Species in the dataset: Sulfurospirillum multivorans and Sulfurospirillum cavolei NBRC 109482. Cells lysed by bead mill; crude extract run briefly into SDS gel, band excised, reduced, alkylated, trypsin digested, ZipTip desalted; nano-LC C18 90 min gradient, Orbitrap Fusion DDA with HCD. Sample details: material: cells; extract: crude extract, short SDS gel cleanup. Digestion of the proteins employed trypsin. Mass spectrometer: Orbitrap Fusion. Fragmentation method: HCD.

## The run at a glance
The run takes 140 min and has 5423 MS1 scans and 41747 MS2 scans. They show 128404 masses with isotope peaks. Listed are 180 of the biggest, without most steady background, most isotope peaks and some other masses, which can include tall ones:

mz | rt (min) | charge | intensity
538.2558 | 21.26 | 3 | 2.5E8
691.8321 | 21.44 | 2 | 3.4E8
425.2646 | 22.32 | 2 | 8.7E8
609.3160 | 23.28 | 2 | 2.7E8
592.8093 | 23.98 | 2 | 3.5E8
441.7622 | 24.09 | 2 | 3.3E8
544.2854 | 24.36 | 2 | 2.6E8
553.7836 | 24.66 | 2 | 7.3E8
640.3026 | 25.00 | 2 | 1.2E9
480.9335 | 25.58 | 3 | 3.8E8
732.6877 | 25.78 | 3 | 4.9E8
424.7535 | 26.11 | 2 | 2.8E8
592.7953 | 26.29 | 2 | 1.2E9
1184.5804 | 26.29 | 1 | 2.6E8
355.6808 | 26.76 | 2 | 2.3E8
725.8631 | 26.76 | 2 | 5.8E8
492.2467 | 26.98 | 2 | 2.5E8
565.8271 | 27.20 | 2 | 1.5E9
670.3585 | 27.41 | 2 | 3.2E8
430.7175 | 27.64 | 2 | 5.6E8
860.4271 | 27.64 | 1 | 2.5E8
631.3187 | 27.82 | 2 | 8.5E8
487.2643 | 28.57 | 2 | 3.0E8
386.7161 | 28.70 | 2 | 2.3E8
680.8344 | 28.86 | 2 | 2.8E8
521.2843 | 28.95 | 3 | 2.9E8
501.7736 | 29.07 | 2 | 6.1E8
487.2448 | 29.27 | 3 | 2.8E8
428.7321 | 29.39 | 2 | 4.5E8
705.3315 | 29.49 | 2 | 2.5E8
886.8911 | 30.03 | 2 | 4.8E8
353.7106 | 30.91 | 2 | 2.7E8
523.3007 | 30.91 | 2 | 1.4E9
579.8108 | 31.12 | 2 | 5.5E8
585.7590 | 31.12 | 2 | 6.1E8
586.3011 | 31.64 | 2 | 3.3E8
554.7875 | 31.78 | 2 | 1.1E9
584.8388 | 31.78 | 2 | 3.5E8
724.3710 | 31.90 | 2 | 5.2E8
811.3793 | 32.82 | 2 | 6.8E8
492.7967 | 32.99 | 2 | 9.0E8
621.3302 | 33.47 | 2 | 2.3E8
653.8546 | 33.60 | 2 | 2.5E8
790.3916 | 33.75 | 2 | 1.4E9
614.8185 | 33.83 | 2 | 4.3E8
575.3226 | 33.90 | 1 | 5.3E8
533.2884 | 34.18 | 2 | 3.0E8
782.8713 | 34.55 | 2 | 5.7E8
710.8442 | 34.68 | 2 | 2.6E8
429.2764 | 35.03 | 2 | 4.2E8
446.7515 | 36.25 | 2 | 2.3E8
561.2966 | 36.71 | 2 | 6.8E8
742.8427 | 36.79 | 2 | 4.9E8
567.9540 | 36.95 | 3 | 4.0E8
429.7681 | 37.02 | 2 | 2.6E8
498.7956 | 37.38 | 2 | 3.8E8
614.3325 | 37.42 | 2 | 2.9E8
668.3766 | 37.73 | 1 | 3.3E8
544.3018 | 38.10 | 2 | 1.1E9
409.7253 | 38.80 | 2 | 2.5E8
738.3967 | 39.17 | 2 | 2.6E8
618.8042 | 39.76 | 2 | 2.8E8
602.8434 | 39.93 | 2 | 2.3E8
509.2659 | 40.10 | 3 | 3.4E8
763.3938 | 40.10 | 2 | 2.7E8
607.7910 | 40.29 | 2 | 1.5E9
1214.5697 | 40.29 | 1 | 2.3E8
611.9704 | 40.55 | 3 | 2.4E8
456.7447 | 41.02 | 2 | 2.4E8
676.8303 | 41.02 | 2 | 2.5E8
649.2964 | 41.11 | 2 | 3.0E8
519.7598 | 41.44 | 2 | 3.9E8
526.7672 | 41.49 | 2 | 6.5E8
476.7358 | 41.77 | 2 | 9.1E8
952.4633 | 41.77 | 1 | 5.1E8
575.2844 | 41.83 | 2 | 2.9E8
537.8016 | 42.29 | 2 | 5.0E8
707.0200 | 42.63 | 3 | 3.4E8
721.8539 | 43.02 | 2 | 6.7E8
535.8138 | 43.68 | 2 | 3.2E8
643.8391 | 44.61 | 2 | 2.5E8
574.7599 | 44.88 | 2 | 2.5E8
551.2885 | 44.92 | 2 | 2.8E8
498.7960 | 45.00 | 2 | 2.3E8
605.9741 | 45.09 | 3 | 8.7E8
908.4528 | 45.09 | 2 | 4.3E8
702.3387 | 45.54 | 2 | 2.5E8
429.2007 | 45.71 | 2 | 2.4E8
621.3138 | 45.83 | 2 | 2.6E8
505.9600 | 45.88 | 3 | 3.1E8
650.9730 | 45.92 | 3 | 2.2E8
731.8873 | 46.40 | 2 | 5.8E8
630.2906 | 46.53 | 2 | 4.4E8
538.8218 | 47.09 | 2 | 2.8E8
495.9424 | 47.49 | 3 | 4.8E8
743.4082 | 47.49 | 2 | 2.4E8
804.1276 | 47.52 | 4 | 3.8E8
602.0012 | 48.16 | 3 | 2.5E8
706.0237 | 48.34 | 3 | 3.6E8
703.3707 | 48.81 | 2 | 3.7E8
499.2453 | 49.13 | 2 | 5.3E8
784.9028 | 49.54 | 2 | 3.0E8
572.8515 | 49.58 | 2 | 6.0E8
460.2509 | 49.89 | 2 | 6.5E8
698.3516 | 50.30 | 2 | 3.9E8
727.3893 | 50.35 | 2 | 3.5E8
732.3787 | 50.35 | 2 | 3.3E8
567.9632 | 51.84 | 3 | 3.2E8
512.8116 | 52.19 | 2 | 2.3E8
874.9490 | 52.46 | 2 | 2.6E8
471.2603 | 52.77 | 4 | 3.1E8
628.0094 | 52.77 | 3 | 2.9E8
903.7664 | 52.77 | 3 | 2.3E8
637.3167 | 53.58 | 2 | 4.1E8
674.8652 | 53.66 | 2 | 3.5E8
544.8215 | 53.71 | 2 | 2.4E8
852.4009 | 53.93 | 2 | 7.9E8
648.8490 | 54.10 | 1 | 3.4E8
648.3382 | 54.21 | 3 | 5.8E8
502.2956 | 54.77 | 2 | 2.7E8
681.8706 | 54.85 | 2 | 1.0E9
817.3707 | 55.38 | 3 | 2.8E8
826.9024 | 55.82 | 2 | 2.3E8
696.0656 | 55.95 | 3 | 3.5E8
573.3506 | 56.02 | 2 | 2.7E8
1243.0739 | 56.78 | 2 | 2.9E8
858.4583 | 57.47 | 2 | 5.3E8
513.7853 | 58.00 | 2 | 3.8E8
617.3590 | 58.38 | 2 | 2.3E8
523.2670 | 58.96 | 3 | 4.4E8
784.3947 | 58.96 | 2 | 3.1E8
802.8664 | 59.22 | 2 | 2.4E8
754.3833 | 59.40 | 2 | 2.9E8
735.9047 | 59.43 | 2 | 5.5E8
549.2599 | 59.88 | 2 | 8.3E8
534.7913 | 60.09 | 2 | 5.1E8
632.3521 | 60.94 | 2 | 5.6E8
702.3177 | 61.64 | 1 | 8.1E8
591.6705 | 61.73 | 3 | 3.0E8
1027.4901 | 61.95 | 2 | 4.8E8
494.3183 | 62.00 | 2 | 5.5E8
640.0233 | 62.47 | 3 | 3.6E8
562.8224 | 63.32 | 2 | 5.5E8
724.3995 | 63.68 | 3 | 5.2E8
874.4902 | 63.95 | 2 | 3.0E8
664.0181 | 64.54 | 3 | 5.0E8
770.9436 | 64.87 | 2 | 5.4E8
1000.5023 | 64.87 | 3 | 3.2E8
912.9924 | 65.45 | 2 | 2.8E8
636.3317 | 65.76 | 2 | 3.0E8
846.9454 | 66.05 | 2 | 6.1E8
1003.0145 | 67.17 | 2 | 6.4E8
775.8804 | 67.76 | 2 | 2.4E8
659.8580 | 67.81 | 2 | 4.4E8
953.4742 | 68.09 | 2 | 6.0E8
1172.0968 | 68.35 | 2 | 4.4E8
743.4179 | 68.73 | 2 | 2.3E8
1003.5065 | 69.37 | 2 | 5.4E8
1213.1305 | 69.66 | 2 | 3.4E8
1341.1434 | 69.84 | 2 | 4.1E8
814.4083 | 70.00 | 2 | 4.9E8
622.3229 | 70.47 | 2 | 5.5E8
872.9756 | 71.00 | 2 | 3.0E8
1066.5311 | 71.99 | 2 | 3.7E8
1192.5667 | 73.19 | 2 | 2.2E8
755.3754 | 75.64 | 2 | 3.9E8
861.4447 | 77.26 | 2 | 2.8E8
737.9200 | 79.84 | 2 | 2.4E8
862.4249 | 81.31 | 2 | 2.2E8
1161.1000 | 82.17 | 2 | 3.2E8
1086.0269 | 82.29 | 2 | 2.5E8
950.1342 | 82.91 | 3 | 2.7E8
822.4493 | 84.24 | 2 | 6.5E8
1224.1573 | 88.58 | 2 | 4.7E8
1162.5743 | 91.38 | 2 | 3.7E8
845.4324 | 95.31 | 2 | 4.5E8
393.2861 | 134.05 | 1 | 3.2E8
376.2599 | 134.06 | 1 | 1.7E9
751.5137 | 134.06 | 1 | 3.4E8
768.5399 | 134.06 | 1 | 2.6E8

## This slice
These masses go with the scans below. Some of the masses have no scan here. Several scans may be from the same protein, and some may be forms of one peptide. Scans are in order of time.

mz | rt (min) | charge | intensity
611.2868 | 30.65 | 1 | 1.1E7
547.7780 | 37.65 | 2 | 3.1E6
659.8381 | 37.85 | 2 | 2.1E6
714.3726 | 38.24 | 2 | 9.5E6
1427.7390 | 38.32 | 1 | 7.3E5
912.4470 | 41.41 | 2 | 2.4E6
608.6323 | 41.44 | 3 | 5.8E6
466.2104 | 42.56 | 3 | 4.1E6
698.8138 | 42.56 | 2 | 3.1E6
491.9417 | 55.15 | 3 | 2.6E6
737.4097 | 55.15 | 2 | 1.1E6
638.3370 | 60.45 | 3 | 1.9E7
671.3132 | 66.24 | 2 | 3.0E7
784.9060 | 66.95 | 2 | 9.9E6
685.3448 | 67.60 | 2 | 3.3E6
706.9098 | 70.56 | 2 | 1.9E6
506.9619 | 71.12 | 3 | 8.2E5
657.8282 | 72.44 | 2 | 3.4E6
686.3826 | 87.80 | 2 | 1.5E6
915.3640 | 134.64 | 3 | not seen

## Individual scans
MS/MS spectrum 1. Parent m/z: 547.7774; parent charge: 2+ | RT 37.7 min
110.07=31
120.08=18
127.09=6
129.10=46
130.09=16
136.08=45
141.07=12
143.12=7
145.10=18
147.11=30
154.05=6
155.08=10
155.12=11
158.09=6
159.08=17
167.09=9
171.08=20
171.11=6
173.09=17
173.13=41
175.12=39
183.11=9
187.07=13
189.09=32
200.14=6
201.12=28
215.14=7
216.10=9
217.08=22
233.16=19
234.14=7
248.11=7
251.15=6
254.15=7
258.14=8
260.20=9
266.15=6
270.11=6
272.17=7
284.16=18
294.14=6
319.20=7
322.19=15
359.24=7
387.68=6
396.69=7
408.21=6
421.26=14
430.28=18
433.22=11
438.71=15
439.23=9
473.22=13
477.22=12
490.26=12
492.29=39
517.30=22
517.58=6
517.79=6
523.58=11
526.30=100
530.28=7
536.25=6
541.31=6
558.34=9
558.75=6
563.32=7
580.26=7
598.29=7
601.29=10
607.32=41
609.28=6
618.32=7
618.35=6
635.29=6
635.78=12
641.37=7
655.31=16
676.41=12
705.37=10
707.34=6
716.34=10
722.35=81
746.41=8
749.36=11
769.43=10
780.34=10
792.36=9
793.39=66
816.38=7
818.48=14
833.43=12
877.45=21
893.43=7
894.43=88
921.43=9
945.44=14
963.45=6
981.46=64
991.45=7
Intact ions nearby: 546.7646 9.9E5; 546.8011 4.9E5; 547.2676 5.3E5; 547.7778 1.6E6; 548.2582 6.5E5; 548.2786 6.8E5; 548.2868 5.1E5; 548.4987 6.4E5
Peak assignments:
mz,ion
175.12,y1
322.19,y2
421.26,y3
492.29,y4
607.32,y5
722.35,y6
793.39,y7
894.43,y8
981.46,y9
201.12,b2
158.09,y1-NH3
438.71,y8-H2O^2
963.45,y9-H2O
183.11,b2-H2O
284.16,b3-H2O
173.13,a2
120.08,Imm-F
Peptide: LSTADDAVFR
Probability: 99%
From: Serine hydroxymethyltransferase (glyA2, A0AA86AKK3)

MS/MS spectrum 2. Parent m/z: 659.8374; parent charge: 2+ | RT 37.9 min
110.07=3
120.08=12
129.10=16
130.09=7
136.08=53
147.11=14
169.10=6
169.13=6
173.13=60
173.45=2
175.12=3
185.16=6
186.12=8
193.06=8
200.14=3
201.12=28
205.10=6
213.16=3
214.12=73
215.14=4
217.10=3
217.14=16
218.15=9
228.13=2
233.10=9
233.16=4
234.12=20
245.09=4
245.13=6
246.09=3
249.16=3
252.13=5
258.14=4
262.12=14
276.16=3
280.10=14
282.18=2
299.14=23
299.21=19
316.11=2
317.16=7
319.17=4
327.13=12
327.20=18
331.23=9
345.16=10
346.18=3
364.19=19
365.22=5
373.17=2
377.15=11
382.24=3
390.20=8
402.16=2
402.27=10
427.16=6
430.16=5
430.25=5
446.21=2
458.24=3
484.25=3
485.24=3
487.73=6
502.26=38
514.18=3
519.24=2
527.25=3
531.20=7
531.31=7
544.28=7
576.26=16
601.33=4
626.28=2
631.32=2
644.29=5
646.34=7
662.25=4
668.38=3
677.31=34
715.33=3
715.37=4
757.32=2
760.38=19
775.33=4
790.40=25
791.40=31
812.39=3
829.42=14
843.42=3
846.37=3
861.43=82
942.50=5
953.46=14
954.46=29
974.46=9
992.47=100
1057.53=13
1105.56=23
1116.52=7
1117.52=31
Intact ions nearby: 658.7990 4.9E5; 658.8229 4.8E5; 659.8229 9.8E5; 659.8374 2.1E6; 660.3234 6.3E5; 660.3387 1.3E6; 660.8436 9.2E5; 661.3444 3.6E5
Peak assignments:
mz,ion
147.11,y1
218.15,y2
331.23,y3
402.27,y4
531.31,y5
646.34,y6
760.38,y7
861.43,y8
992.47,y9
1105.56,y10
214.12,b3
327.20,b4
458.24,b5
129.10,y1-H2O
130.09,y1-NH3
200.14,y2-H2O
201.12,y2-NH3
843.42,y8-H2O
974.46,y9-H2O
487.73,y9-H2O^2
544.28,y10-H2O^2
186.12,a3
299.21,a4
430.25,a5
316.11,DEA internal
346.18,IMT internal
430.16,NDEA internal
Peptide: GGVIMTNDEALAK
Probability: 99%
From: Serine hydroxymethyltransferase (glyA2, A0AA86AKK3)

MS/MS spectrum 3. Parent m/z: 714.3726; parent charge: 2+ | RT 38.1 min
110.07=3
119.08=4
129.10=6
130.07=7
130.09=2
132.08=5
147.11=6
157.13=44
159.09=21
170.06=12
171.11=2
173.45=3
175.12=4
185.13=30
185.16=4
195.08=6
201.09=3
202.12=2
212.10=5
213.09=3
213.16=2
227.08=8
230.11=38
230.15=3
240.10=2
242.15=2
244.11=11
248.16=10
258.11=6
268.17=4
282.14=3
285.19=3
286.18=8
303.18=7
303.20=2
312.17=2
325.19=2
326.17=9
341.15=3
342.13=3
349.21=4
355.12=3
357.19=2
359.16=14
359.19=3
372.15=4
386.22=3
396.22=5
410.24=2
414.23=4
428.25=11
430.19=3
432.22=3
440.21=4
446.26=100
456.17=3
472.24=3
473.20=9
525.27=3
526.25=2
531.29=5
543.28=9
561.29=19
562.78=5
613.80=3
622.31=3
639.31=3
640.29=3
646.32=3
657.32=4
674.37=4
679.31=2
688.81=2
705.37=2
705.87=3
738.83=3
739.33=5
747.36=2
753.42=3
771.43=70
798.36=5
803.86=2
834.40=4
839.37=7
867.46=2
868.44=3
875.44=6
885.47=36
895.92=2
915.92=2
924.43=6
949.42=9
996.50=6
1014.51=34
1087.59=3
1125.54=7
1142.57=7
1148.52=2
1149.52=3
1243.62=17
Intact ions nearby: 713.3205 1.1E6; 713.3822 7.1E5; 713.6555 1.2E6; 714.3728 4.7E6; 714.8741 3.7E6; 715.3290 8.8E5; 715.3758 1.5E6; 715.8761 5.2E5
Peak assignments:
mz,ion
147.11,y1
248.16,y2
349.21,y3
446.26,y4
561.29,y5
674.37,y6
771.43,y7
386.22,y7^2
885.47,y8
1014.51,y9
1142.57,y10
1243.62,y11
622.31,y11^2
185.13,b2
286.18,b3
414.23,b4
543.28,b5
657.32,b6
867.46,b8
129.10,y1-H2O
130.09,y1-NH3
230.15,y2-H2O
428.25,y4-H2O
753.42,y7-H2O
868.44,y8-NH3
996.50,y9-H2O
1125.54,y10-NH3
562.78,y10-H2O^2
613.80,y11-NH3^2
268.17,b3-H2O
396.22,b4-H2O
525.27,b5-H2O
526.25,b5-NH3
639.31,b6-H2O
640.29,b6-NH3
157.13,a2
705.37,p-H2O^2
202.12,TQ-CO internal
212.10,NP internal
213.09,DP internal
230.11,TQ internal
240.10,QE-H2O internal
258.11,QE internal
325.19,NPL internal
326.17,PLD internal
341.15,ENP internal
359.16,TQE internal
372.15,QEN internal
440.21,NPLD internal
472.24,ITQE internal
473.20,TQEN internal
705.87,p-H2O^2 isotope
Peptide: AITQENPLDPTTK
Probability: 99%
From: Acetaldehyde dehydrogenase (acoD, A0AA86ANZ3)

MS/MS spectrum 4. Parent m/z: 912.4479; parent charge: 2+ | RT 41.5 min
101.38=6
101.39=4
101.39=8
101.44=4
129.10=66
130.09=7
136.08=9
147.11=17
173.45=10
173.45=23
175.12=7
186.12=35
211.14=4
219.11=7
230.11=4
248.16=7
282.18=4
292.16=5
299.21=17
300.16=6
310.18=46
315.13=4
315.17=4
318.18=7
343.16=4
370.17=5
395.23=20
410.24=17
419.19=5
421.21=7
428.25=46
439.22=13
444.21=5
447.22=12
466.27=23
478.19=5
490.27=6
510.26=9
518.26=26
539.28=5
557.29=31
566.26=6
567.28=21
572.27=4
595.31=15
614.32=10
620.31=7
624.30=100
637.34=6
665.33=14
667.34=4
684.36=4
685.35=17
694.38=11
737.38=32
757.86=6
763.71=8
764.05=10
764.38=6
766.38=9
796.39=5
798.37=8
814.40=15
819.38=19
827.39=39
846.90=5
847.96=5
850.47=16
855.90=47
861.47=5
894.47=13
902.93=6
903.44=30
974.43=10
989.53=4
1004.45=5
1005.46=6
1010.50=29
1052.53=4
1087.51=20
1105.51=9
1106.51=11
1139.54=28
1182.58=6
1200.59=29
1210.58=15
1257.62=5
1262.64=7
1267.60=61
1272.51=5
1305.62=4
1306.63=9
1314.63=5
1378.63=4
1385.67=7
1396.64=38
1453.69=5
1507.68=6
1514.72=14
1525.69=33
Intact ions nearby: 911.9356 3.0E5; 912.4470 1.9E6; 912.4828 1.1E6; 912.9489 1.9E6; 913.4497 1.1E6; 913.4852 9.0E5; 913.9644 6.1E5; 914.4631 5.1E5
Peak assignments:
mz,ion
147.11,y1
310.18,y2
439.22,y3
510.26,y4
567.28,y5
624.30,y6
737.38,y7
850.47,y8
1010.50,y9
1139.54,y10
1210.58,y11
1267.60,y12
1396.64,y13
1525.69,y14
827.39,y15^2
855.90,y16^2
299.21,b3
428.25,b4
557.29,b5
614.32,b6
685.35,b7
814.40,b8
974.43,b9
1087.51,b10
1200.59,b11
1257.62,b12
1314.63,b13
1385.67,b14
1514.72,b15
757.86,b15^2
129.10,y1-H2O
130.09,y1-NH3
292.16,y2-H2O
421.21,y3-H2O
1378.63,y13-H2O
1507.68,y14-H2O
846.90,y16-H2O^2
282.18,b3-NH3
410.24,b4-H2O
539.28,b5-H2O
667.34,b7-H2O
796.39,b8-H2O
1182.58,b11-H2O
620.31,b12-H2O^2
903.44,p-H2O^2
186.12,GK internal
315.13,GGAE internal
315.17,GKE internal
444.21,GKEE internal
136.08,Imm-Y
Peptide: IGKEEGAEC(+57.02)LIGGAEYK
Probability: 99%
From: Acetaldehyde dehydrogenase (acoD, A0AA86ANZ3)

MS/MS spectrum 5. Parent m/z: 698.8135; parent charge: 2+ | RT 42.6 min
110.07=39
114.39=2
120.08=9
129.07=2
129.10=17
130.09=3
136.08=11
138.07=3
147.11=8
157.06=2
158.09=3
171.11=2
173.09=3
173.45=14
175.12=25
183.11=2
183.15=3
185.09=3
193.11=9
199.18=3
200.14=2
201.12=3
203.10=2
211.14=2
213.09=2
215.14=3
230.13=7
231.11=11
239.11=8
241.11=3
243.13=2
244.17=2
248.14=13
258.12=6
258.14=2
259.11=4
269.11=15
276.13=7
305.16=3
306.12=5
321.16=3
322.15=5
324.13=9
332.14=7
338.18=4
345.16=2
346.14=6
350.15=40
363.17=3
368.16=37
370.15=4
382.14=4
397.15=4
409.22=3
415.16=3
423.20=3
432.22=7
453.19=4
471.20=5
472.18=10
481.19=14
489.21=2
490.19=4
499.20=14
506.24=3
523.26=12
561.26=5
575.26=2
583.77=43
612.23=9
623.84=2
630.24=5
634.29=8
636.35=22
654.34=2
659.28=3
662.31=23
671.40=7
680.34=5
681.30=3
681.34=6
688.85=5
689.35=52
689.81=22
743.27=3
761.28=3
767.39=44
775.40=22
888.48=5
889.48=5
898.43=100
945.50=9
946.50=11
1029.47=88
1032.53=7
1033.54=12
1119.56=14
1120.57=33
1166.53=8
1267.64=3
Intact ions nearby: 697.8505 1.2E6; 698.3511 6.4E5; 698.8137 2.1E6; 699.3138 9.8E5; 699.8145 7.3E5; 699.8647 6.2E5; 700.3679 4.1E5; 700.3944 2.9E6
Peak assignments:
mz,ion
175.12,y1
338.18,y2
409.22,y3
523.26,y4
636.35,y5
767.39,y6
898.43,y7
1029.47,y8
1166.53,y9
583.77,y9^2
634.29,y10^2
368.16,b3
499.20,b4
630.24,b5
761.28,b6
158.09,y1-NH3
321.16,y2-NH3
506.24,y4-NH3
575.26,y9-NH3^2
213.09,b2-H2O
350.15,b3-H2O
481.19,b4-H2O
612.23,b5-H2O
743.27,b6-H2O
203.10,a2
471.20,a4
689.81,p-H2O^2
239.11,TH internal
241.11,HM-CO internal
269.11,HM internal
370.15,THM internal
110.07,Imm-H
136.08,Imm-Y
Peptide: ETHMMMLNAYR
Probability: 99%
From: Acetaldehyde dehydrogenase (acoD, A0AA86ANZ3)
Another precursor seems to contribute: QFSSGLLTEQER [z=2] - b2 276.13, b3 363.17, y3 432.22, y4 561.26, y5 662.31, y6 775.40, y7 888.48, y8 945.50, y9 1032.53, y10 1119.56

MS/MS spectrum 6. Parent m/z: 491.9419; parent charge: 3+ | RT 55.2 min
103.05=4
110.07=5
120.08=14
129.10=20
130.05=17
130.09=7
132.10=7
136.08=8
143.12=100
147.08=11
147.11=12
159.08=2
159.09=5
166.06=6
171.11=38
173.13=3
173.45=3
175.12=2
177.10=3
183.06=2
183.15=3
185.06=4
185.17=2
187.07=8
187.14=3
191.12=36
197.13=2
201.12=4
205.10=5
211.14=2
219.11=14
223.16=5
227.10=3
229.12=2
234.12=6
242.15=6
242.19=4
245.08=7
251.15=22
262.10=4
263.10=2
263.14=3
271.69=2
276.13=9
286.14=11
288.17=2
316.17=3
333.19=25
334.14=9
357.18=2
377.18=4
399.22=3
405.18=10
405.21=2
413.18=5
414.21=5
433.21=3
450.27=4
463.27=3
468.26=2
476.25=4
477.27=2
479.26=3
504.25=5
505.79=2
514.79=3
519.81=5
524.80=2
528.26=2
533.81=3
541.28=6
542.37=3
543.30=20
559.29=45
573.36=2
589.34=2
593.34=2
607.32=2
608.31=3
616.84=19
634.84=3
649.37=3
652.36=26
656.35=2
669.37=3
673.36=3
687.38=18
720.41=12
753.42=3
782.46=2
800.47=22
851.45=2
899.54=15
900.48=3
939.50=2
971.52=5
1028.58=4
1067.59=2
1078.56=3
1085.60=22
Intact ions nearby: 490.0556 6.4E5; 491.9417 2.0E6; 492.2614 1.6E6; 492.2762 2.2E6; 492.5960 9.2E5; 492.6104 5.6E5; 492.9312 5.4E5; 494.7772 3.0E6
Peak assignments:
mz,ion
147.11,y1
333.19,y2
559.29,y4
687.38,y5
800.47,y6
899.54,y7
450.27,y7^2
1028.58,y8
514.79,y8^2
1085.60,y9
543.30,y9^2
616.84,y10^2
652.36,y11^2
171.11,b2
242.15,b3
129.10,y1-H2O
130.09,y1-NH3
316.17,y2-NH3
541.28,y4-H2O
669.37,y5-H2O
782.46,y6-H2O
505.79,y8-H2O^2
1067.59,y9-H2O
143.12,a2
159.08,GE-CO internal
177.10,FG-CO internal
187.07,GE internal
191.12,AF-CO internal
201.12,EV-CO internal
205.10,FG internal
219.11,AF internal
227.10,PE internal
229.12,EV internal
242.19,LK internal
276.13,AFG internal
286.14,GEV internal
334.14,FGE internal
399.22,GEVL internal
405.18,AFGE internal
413.18,PEW internal
433.21,FGEV internal
120.08,Imm-F
159.09,Imm-W
Peptide: AVAFGEVLKPEWK
Probability: 99%
From: Serine hydroxymethyltransferase (glyA2, A0AA86AKK3)
Another precursor seems to contribute: IIHDIGAML [z=2] - y1 132.10, y2 263.14, b4 479.26, b6 649.37, b7 720.41, b8 851.45

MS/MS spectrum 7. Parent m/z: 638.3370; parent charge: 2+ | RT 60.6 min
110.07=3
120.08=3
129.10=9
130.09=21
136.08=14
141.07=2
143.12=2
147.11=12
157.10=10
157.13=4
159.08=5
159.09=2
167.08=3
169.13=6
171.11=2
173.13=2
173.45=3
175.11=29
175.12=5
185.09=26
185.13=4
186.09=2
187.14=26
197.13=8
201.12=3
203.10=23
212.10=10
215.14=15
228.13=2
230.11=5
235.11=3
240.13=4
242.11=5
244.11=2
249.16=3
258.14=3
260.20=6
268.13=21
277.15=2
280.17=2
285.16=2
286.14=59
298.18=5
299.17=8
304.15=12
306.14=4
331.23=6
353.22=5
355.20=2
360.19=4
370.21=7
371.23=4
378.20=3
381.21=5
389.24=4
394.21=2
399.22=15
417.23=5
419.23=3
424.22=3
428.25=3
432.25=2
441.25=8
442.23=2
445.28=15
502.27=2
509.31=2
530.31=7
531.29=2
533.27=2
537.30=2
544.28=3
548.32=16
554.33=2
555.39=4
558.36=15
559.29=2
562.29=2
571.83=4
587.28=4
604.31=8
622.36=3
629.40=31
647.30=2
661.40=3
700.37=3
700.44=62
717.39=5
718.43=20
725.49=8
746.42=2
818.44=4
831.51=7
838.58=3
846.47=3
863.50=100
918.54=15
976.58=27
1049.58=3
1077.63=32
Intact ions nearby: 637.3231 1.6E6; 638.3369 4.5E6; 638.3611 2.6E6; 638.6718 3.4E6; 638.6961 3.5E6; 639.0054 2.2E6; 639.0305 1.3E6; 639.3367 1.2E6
Peak assignments: -
Peptide: unidentified

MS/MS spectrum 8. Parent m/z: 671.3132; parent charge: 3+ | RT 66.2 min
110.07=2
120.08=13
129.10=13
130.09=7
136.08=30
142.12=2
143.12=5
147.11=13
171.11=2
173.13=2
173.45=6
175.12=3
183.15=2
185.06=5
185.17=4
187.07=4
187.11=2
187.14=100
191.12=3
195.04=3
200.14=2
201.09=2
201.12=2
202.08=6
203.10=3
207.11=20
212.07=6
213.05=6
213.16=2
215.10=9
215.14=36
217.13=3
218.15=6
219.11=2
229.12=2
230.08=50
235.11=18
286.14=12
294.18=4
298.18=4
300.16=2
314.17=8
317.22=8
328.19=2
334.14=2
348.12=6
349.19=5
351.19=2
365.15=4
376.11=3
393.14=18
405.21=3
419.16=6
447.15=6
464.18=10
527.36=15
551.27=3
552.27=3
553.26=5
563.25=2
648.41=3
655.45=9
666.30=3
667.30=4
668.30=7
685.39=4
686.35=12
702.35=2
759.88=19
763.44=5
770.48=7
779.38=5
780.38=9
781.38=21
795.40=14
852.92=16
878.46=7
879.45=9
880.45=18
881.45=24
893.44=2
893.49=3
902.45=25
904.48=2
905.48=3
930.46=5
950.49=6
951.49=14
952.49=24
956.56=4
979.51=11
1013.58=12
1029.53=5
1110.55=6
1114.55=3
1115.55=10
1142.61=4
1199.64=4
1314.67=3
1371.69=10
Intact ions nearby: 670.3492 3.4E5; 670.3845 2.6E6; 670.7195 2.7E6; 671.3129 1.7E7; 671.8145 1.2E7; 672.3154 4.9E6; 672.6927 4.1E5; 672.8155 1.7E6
Peak assignments: -
Peptide: none found
A peptide near this m/z would explain some peaks: DNYAVLDAMMAK [z=2] - y1 147.11, y2 218.15, b2 230.08, y3 349.19, b3 393.14, b4 464.18, y5 551.27, b5 563.25, y6 666.30, y7 779.38

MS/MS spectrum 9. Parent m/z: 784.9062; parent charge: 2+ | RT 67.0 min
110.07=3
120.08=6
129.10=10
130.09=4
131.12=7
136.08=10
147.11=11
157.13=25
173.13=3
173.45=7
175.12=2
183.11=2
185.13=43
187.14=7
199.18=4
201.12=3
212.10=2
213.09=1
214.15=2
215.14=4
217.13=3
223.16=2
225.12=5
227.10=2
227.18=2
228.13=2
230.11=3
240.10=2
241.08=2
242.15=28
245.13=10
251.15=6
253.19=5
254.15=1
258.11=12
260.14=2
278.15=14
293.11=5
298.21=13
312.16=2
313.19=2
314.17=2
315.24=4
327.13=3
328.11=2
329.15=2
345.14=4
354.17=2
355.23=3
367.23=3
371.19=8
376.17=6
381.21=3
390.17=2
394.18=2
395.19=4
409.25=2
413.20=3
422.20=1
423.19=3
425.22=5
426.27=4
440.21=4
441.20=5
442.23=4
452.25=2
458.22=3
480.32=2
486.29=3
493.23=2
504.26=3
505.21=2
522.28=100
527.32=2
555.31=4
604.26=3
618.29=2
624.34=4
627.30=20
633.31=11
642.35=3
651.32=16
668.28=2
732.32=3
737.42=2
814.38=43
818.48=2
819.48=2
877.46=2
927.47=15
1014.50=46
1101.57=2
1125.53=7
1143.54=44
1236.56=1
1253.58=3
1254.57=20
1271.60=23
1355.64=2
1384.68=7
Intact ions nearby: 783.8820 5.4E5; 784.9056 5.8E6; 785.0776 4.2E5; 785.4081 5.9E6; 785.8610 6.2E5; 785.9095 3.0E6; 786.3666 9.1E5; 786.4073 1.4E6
Peak assignments:
mz,ion
147.11,y1
278.15,y2
425.22,y3
522.28,y4
651.32,y5
814.38,y6
927.47,y7
1014.50,y8
1143.54,y9
1271.60,y10
1384.68,y11
185.13,b2
298.21,b3
426.27,b4
555.31,b5
642.35,b6
129.10,y1-H2O
130.09,y1-NH3
260.14,y2-H2O
504.26,y4-H2O
633.31,y5-H2O
1125.53,y9-H2O
1253.58,y10-H2O
1254.57,y10-NH3
627.30,y10-H2O^2
409.25,b4-NH3
624.34,b6-H2O
737.42,b7-H2O
157.13,a2
527.32,a5
173.13,SI-CO internal
183.11,SI-H2O internal
199.18,LI-CO internal
201.12,SI internal
214.15,IQ-CO internal
217.13,PF-CO internal
227.10,EP internal
227.18,LI internal
230.11,QE-CO internal
240.10,QE-H2O internal
242.15,IQ internal
245.13,PF internal
258.11,QE internal
293.11,YE internal
327.13,QES-H2O internal
345.14,QES internal
355.23,LIQ internal
371.19,IQE internal
376.17,PFM internal
390.17,YEP internal
458.22,IQES internal
493.23,ESIY internal
505.21,EPFM internal
120.08,Imm-F
136.08,Imm-Y
Peptide: ALIQESIYEPFMK
Probability: 99%
From: Acetaldehyde dehydrogenase (acoD, A0AA86ANZ3)

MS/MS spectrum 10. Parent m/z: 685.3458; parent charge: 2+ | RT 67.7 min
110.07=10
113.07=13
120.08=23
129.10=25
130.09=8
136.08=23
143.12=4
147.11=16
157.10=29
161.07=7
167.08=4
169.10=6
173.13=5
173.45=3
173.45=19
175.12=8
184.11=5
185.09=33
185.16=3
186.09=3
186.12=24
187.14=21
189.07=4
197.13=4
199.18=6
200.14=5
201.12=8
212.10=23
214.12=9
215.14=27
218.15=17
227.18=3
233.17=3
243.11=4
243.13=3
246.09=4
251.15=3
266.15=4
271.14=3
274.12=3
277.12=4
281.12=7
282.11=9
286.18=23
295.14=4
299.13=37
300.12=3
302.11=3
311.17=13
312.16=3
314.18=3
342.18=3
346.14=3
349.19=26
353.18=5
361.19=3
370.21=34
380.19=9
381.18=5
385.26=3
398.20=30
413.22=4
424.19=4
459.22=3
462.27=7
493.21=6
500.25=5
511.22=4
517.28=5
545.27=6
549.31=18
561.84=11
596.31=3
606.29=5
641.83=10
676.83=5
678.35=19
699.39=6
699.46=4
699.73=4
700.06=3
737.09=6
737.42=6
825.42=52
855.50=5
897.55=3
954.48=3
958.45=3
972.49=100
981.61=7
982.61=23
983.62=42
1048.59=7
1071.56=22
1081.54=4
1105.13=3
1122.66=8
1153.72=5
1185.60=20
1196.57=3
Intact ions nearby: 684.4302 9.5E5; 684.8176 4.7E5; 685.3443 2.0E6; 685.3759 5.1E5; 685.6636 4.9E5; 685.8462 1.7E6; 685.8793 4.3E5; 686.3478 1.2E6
Peak assignments:
mz,ion
147.11,y1
218.15,y2
349.19,y3
462.27,y4
549.31,y5
678.35,y6
825.42,y7
972.49,y8
1071.56,y9
1185.60,y10
641.83,y11^2
185.09,b2
299.13,b3
398.20,b4
545.27,b5
129.10,y1-H2O
130.09,y1-NH3
200.14,y2-H2O
201.12,y2-NH3
954.48,y8-H2O
167.08,b2-H2O
281.12,b3-H2O
282.11,b3-NH3
380.19,b4-H2O
381.18,b4-NH3
157.10,a2
271.14,a3
370.21,a4
517.28,a5
676.83,p-NH3^2
184.11,PN-CO internal
186.12,NV-CO internal
212.10,PN internal
214.12,NV internal
277.12,FE internal
295.14,FF internal
311.17,PNV internal
361.19,NVF internal
424.19,FFE internal
511.22,FFES internal
120.08,Imm-F
Peptide: SPNVFFESIMAK
Probability: 99%
From: Acetaldehyde dehydrogenase (acoD, A0AA86ANZ3)

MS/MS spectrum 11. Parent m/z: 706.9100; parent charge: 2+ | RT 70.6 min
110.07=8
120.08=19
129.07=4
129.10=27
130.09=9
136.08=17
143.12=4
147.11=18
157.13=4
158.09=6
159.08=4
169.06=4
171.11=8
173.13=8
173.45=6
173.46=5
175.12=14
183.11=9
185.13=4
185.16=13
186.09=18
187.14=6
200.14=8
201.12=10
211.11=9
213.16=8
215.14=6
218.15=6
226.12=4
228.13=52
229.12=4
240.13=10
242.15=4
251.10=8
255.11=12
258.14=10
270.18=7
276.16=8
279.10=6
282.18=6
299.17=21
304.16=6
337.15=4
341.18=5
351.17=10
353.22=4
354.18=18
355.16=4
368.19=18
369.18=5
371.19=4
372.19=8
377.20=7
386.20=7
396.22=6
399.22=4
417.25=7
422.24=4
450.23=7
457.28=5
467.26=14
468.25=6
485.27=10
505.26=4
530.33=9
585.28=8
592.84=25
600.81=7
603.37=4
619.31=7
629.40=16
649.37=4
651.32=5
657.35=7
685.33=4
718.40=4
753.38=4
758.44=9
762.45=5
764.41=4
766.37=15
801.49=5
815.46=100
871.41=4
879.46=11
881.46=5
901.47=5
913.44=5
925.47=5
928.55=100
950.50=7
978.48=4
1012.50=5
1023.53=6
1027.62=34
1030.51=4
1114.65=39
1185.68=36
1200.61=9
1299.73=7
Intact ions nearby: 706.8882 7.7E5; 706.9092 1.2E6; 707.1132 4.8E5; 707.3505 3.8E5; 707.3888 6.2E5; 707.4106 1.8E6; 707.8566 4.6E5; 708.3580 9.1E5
Peak assignments:
mz,ion
175.12,y1
304.16,y2
417.25,y3
530.33,y4
629.40,y5
758.44,y6
815.46,y7
928.55,y8
1027.62,y9
1114.65,y10
1185.68,y11
1299.73,y12
228.13,b2
299.17,b3
386.20,b4
485.27,b5
158.09,y1-NH3
211.11,b2-NH3
368.19,b4-H2O
369.18,b4-NH3
467.26,b5-H2O
468.25,b5-NH3
200.14,a2
457.28,a5
143.12,LG-CO internal
159.08,AS internal
171.11,LG internal
185.16,VL-CO internal
186.09,NA internal
201.12,EV-CO internal
213.16,VL internal
229.12,EV internal
240.13,ASV-H2O internal
258.14,ASV internal
270.18,VLG internal
372.19,NASV internal
399.22,VLGE internal
Peptide: INASVLGEVLLER
Probability: 99%
From: Serine hydroxymethyltransferase (glyA2, A0AA86AKK3)

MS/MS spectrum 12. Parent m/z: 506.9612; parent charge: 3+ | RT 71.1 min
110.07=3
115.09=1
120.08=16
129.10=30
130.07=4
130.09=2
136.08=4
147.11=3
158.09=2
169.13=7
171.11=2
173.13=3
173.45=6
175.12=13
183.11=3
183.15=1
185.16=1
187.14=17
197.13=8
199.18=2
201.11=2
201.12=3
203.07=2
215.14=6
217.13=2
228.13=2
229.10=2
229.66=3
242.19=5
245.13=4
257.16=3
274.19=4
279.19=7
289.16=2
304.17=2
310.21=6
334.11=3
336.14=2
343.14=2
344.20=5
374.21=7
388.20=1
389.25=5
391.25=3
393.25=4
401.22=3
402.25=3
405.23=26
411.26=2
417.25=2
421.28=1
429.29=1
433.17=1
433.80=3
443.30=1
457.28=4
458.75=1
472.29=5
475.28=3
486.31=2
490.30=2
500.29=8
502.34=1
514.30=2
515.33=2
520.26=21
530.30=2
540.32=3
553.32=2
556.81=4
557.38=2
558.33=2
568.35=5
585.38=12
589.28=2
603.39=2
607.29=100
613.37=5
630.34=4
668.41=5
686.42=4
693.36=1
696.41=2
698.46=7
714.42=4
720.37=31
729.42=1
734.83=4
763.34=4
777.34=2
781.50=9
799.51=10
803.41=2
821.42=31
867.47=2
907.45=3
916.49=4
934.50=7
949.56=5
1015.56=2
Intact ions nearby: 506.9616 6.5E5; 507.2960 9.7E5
Peak assignments:
mz,ion
175.12,y1
274.19,y2
405.23,y3
520.26,y4
607.29,y5
720.37,y6
821.42,y7
934.50,y8
242.19,b2
389.25,b3
486.31,b4
585.38,b5
698.46,b6
799.51,b7
158.09,y1-NH3
257.16,y2-NH3
388.20,y3-NH3
589.28,y5-H2O
803.41,y7-H2O
916.49,y8-H2O
458.75,y8-H2O^2
1015.56,y9-H2O
556.81,y10-H2O^2
630.34,y11-H2O^2
568.35,b5-NH3
781.50,b7-H2O
391.25,b7-H2O^2
557.38,a5
169.13,PV-CO internal
173.13,IS-CO internal
183.11,IS-H2O internal
187.14,LT-CO internal
197.13,PV internal
201.12,IS internal
203.07,SD internal
215.14,LT internal
217.13,FP-CO internal
245.13,FP internal
310.21,PVL internal
334.11,SDM internal
344.20,FPV internal
411.26,PVLT internal
433.17,SDMV internal
457.28,FPVL internal
472.29,KFPV internal
120.08,Imm-F
Peptide: LKFPVLTISDMVR
Probability: 99%
From: Homoserine O-acetyltransferase (metX, A0AA86AJY4)

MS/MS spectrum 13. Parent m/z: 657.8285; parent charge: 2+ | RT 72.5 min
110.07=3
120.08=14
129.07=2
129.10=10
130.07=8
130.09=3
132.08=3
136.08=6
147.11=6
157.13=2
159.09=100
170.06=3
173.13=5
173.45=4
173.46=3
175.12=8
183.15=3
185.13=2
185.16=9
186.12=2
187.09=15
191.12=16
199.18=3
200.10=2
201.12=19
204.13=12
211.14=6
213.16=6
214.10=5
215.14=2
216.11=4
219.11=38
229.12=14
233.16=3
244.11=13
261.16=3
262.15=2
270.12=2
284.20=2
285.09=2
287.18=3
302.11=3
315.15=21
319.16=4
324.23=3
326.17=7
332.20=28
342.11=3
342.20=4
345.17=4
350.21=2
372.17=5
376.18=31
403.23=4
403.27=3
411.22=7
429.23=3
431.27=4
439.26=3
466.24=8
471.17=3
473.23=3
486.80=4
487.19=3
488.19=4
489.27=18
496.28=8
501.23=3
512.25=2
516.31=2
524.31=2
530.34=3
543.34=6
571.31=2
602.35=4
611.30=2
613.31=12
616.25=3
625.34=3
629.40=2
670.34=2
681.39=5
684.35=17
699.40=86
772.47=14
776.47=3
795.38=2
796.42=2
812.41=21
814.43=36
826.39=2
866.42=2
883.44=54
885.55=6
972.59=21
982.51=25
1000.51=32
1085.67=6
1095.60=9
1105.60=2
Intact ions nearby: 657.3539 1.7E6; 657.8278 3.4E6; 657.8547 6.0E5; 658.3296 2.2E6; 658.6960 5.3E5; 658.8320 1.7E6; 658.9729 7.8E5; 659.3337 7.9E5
Peak assignments:
mz,ion
147.11,y1
204.13,y2
319.16,y3
376.18,y4
489.27,y5
602.35,y6
699.40,y7
350.21,y7^2
814.43,y8
1000.51,y9
129.07,b2
315.15,b3
501.23,b4
616.25,b5
826.39,b7
129.10,y1-H2O
130.09,y1-NH3
186.12,y2-H2O
681.39,y7-H2O
796.42,y8-H2O
613.31,y11-H2O^2
473.23,a4
183.15,PL-CO internal
211.14,PL internal
216.11,GW-CO internal
244.11,GW internal
284.20,LIG internal
302.11,WD internal
324.23,PLI internal
326.17,DPL internal
439.26,DPLI internal
488.19,WWD internal
496.28,PLIGD internal
512.25,WDPL internal
159.09,Imm-W
Peptide: AGWWDPLIGDGK
Probability: 99%
From: Homoserine O-acetyltransferase (metX, A0AA86AJY4)
Another precursor seems to contribute: AFLVAQAFGFSR [z=2] - y1 175.12, b2 219.11, y2 262.15, b3 332.20, b4 431.27, y4 466.24, y6 684.35, y7 812.41, y8 883.44, y9 982.51, y10 1095.60

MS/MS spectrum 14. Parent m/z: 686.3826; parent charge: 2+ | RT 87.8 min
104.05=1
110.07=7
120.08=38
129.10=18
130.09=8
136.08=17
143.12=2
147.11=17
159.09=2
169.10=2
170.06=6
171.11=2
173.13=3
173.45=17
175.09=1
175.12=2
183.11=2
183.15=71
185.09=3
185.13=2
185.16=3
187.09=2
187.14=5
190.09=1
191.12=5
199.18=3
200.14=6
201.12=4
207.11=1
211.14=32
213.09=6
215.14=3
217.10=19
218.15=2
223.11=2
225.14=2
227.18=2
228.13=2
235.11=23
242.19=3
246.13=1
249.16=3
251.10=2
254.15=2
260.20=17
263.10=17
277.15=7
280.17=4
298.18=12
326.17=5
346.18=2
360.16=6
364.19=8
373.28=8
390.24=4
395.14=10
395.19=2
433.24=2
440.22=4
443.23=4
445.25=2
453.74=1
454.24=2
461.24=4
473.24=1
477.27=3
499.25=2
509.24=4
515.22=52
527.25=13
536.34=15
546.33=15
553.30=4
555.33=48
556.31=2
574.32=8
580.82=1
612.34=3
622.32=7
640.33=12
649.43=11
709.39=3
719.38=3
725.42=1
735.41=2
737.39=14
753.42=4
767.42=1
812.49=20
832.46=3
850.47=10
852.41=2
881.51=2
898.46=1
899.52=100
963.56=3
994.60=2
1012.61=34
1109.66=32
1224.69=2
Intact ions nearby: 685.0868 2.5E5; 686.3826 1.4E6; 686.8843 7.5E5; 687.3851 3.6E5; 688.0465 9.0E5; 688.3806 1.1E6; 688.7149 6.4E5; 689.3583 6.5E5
Peak assignments:
mz,ion
147.11,y1
260.20,y2
373.28,y3
536.34,y4
649.43,y5
812.49,y6
899.52,y7
1012.61,y8
1109.66,y9
555.33,y9^2
1224.69,y10
263.10,b2
360.16,b3
473.24,b4
129.10,y1-H2O
130.09,y1-NH3
242.19,y2-H2O
881.51,y7-H2O
994.60,y8-H2O
546.33,y9-H2O^2
235.11,a2
445.25,a4
173.13,LS-CO internal
183.11,LS-H2O internal
183.15,PL-CO internal
185.09,DP-CO internal
199.18,II-CO internal
201.12,LS internal
211.14,PL internal
213.09,DP internal
223.11,SY-CO internal
227.18,II internal
249.16,YL-CO internal
251.10,SY internal
277.15,YL internal
280.17,PLS-H2O internal
298.18,PLS internal
326.17,DPL internal
346.18,LSY-H2O internal
364.19,LSY internal
390.24,LYI internal
440.22,YLY internal
461.24,PLSY internal
477.27,LSYL internal
527.25,SYLY internal
553.30,YLYI internal
574.32,PLSYL internal
737.39,PLSYLY internal
120.08,Imm-F
136.08,Imm-Y
Peptide: FDPLSYLYIIK
Probability: 99%
From: Homoserine O-acetyltransferase (metX, A0AA86AJY4)

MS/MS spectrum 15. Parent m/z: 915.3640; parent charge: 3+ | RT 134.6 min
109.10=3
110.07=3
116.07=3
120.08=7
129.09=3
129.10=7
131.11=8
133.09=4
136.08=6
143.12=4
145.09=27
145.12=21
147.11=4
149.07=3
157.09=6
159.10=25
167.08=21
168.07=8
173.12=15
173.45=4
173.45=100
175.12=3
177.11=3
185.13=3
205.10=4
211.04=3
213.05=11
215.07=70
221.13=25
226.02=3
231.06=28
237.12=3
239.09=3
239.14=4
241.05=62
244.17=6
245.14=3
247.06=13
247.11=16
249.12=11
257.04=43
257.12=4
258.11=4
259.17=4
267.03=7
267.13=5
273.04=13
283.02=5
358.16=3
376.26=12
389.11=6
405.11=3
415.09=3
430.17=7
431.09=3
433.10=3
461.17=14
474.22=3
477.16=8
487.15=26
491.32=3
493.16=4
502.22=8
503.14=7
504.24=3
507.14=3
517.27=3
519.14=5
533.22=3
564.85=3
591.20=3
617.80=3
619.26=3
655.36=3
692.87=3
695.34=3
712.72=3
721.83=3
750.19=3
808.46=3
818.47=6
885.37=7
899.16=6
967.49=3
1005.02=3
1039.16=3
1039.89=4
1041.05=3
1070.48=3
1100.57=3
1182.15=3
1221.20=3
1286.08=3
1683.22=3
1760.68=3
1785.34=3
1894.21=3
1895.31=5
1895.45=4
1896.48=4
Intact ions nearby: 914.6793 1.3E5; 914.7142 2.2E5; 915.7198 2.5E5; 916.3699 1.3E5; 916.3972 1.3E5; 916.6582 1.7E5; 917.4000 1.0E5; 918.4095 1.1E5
Peak assignments: -
Peptide: unknown

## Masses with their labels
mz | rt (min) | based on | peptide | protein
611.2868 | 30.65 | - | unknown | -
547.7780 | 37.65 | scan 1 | LSTADDAVFR | glyA2
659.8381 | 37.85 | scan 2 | GGVIMTNDEALAK | glyA2
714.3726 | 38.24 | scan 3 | AITQENPLDPTTK | acoD
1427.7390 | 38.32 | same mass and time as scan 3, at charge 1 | AITQENPLDPTTK | acoD
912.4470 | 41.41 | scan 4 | IGKEEGAEC(+57.02)LIGGAEYK | acoD
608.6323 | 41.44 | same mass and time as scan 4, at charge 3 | IGKEEGAEC(+57.02)LIGGAEYK | acoD
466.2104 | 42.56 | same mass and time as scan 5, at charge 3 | ETHMMMLNAYR | acoD
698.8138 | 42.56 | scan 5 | ETHMMMLNAYR | acoD
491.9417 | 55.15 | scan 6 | AVAFGEVLKPEWK | glyA2
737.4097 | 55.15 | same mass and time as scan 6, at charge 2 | AVAFGEVLKPEWK | glyA2
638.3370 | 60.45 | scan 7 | unknown | -
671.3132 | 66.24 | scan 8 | unknown | -
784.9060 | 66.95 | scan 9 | ALIQESIYEPFMK | acoD
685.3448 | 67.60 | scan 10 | SPNVFFESIMAK | acoD
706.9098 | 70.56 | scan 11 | INASVLGEVLLER | glyA2
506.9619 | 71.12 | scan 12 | LKFPVLTISDMVR | metX
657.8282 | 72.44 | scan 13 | AGWWDPLIGDGK | metX
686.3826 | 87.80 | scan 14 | FDPLSYLYIIK | metX
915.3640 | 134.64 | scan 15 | unknown | -

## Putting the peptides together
- Scans 1, 2, 6 and 11: 4 peptides of Serine hydroxymethyltransferase (glyA2, A0AA86AKK3). These scans cover residues 33-42, 261-273, 296-308 and 316-328 of its 444 residues.
- Scans 3, 4, 5, 9 and 10: 5 peptides of Acetaldehyde dehydrogenase (acoD, A0AA86ANZ3). These scans cover residues 260-271, 300-312, 320-332, 351-367 and 471-481 of its 498 residues.
- Scans 12, 13 and 14: 3 peptides of Homoserine O-acetyltransferase (metX, A0AA86AJY4). These scans cover residues 65-76, 113-125 and 269-279 of its 369 residues.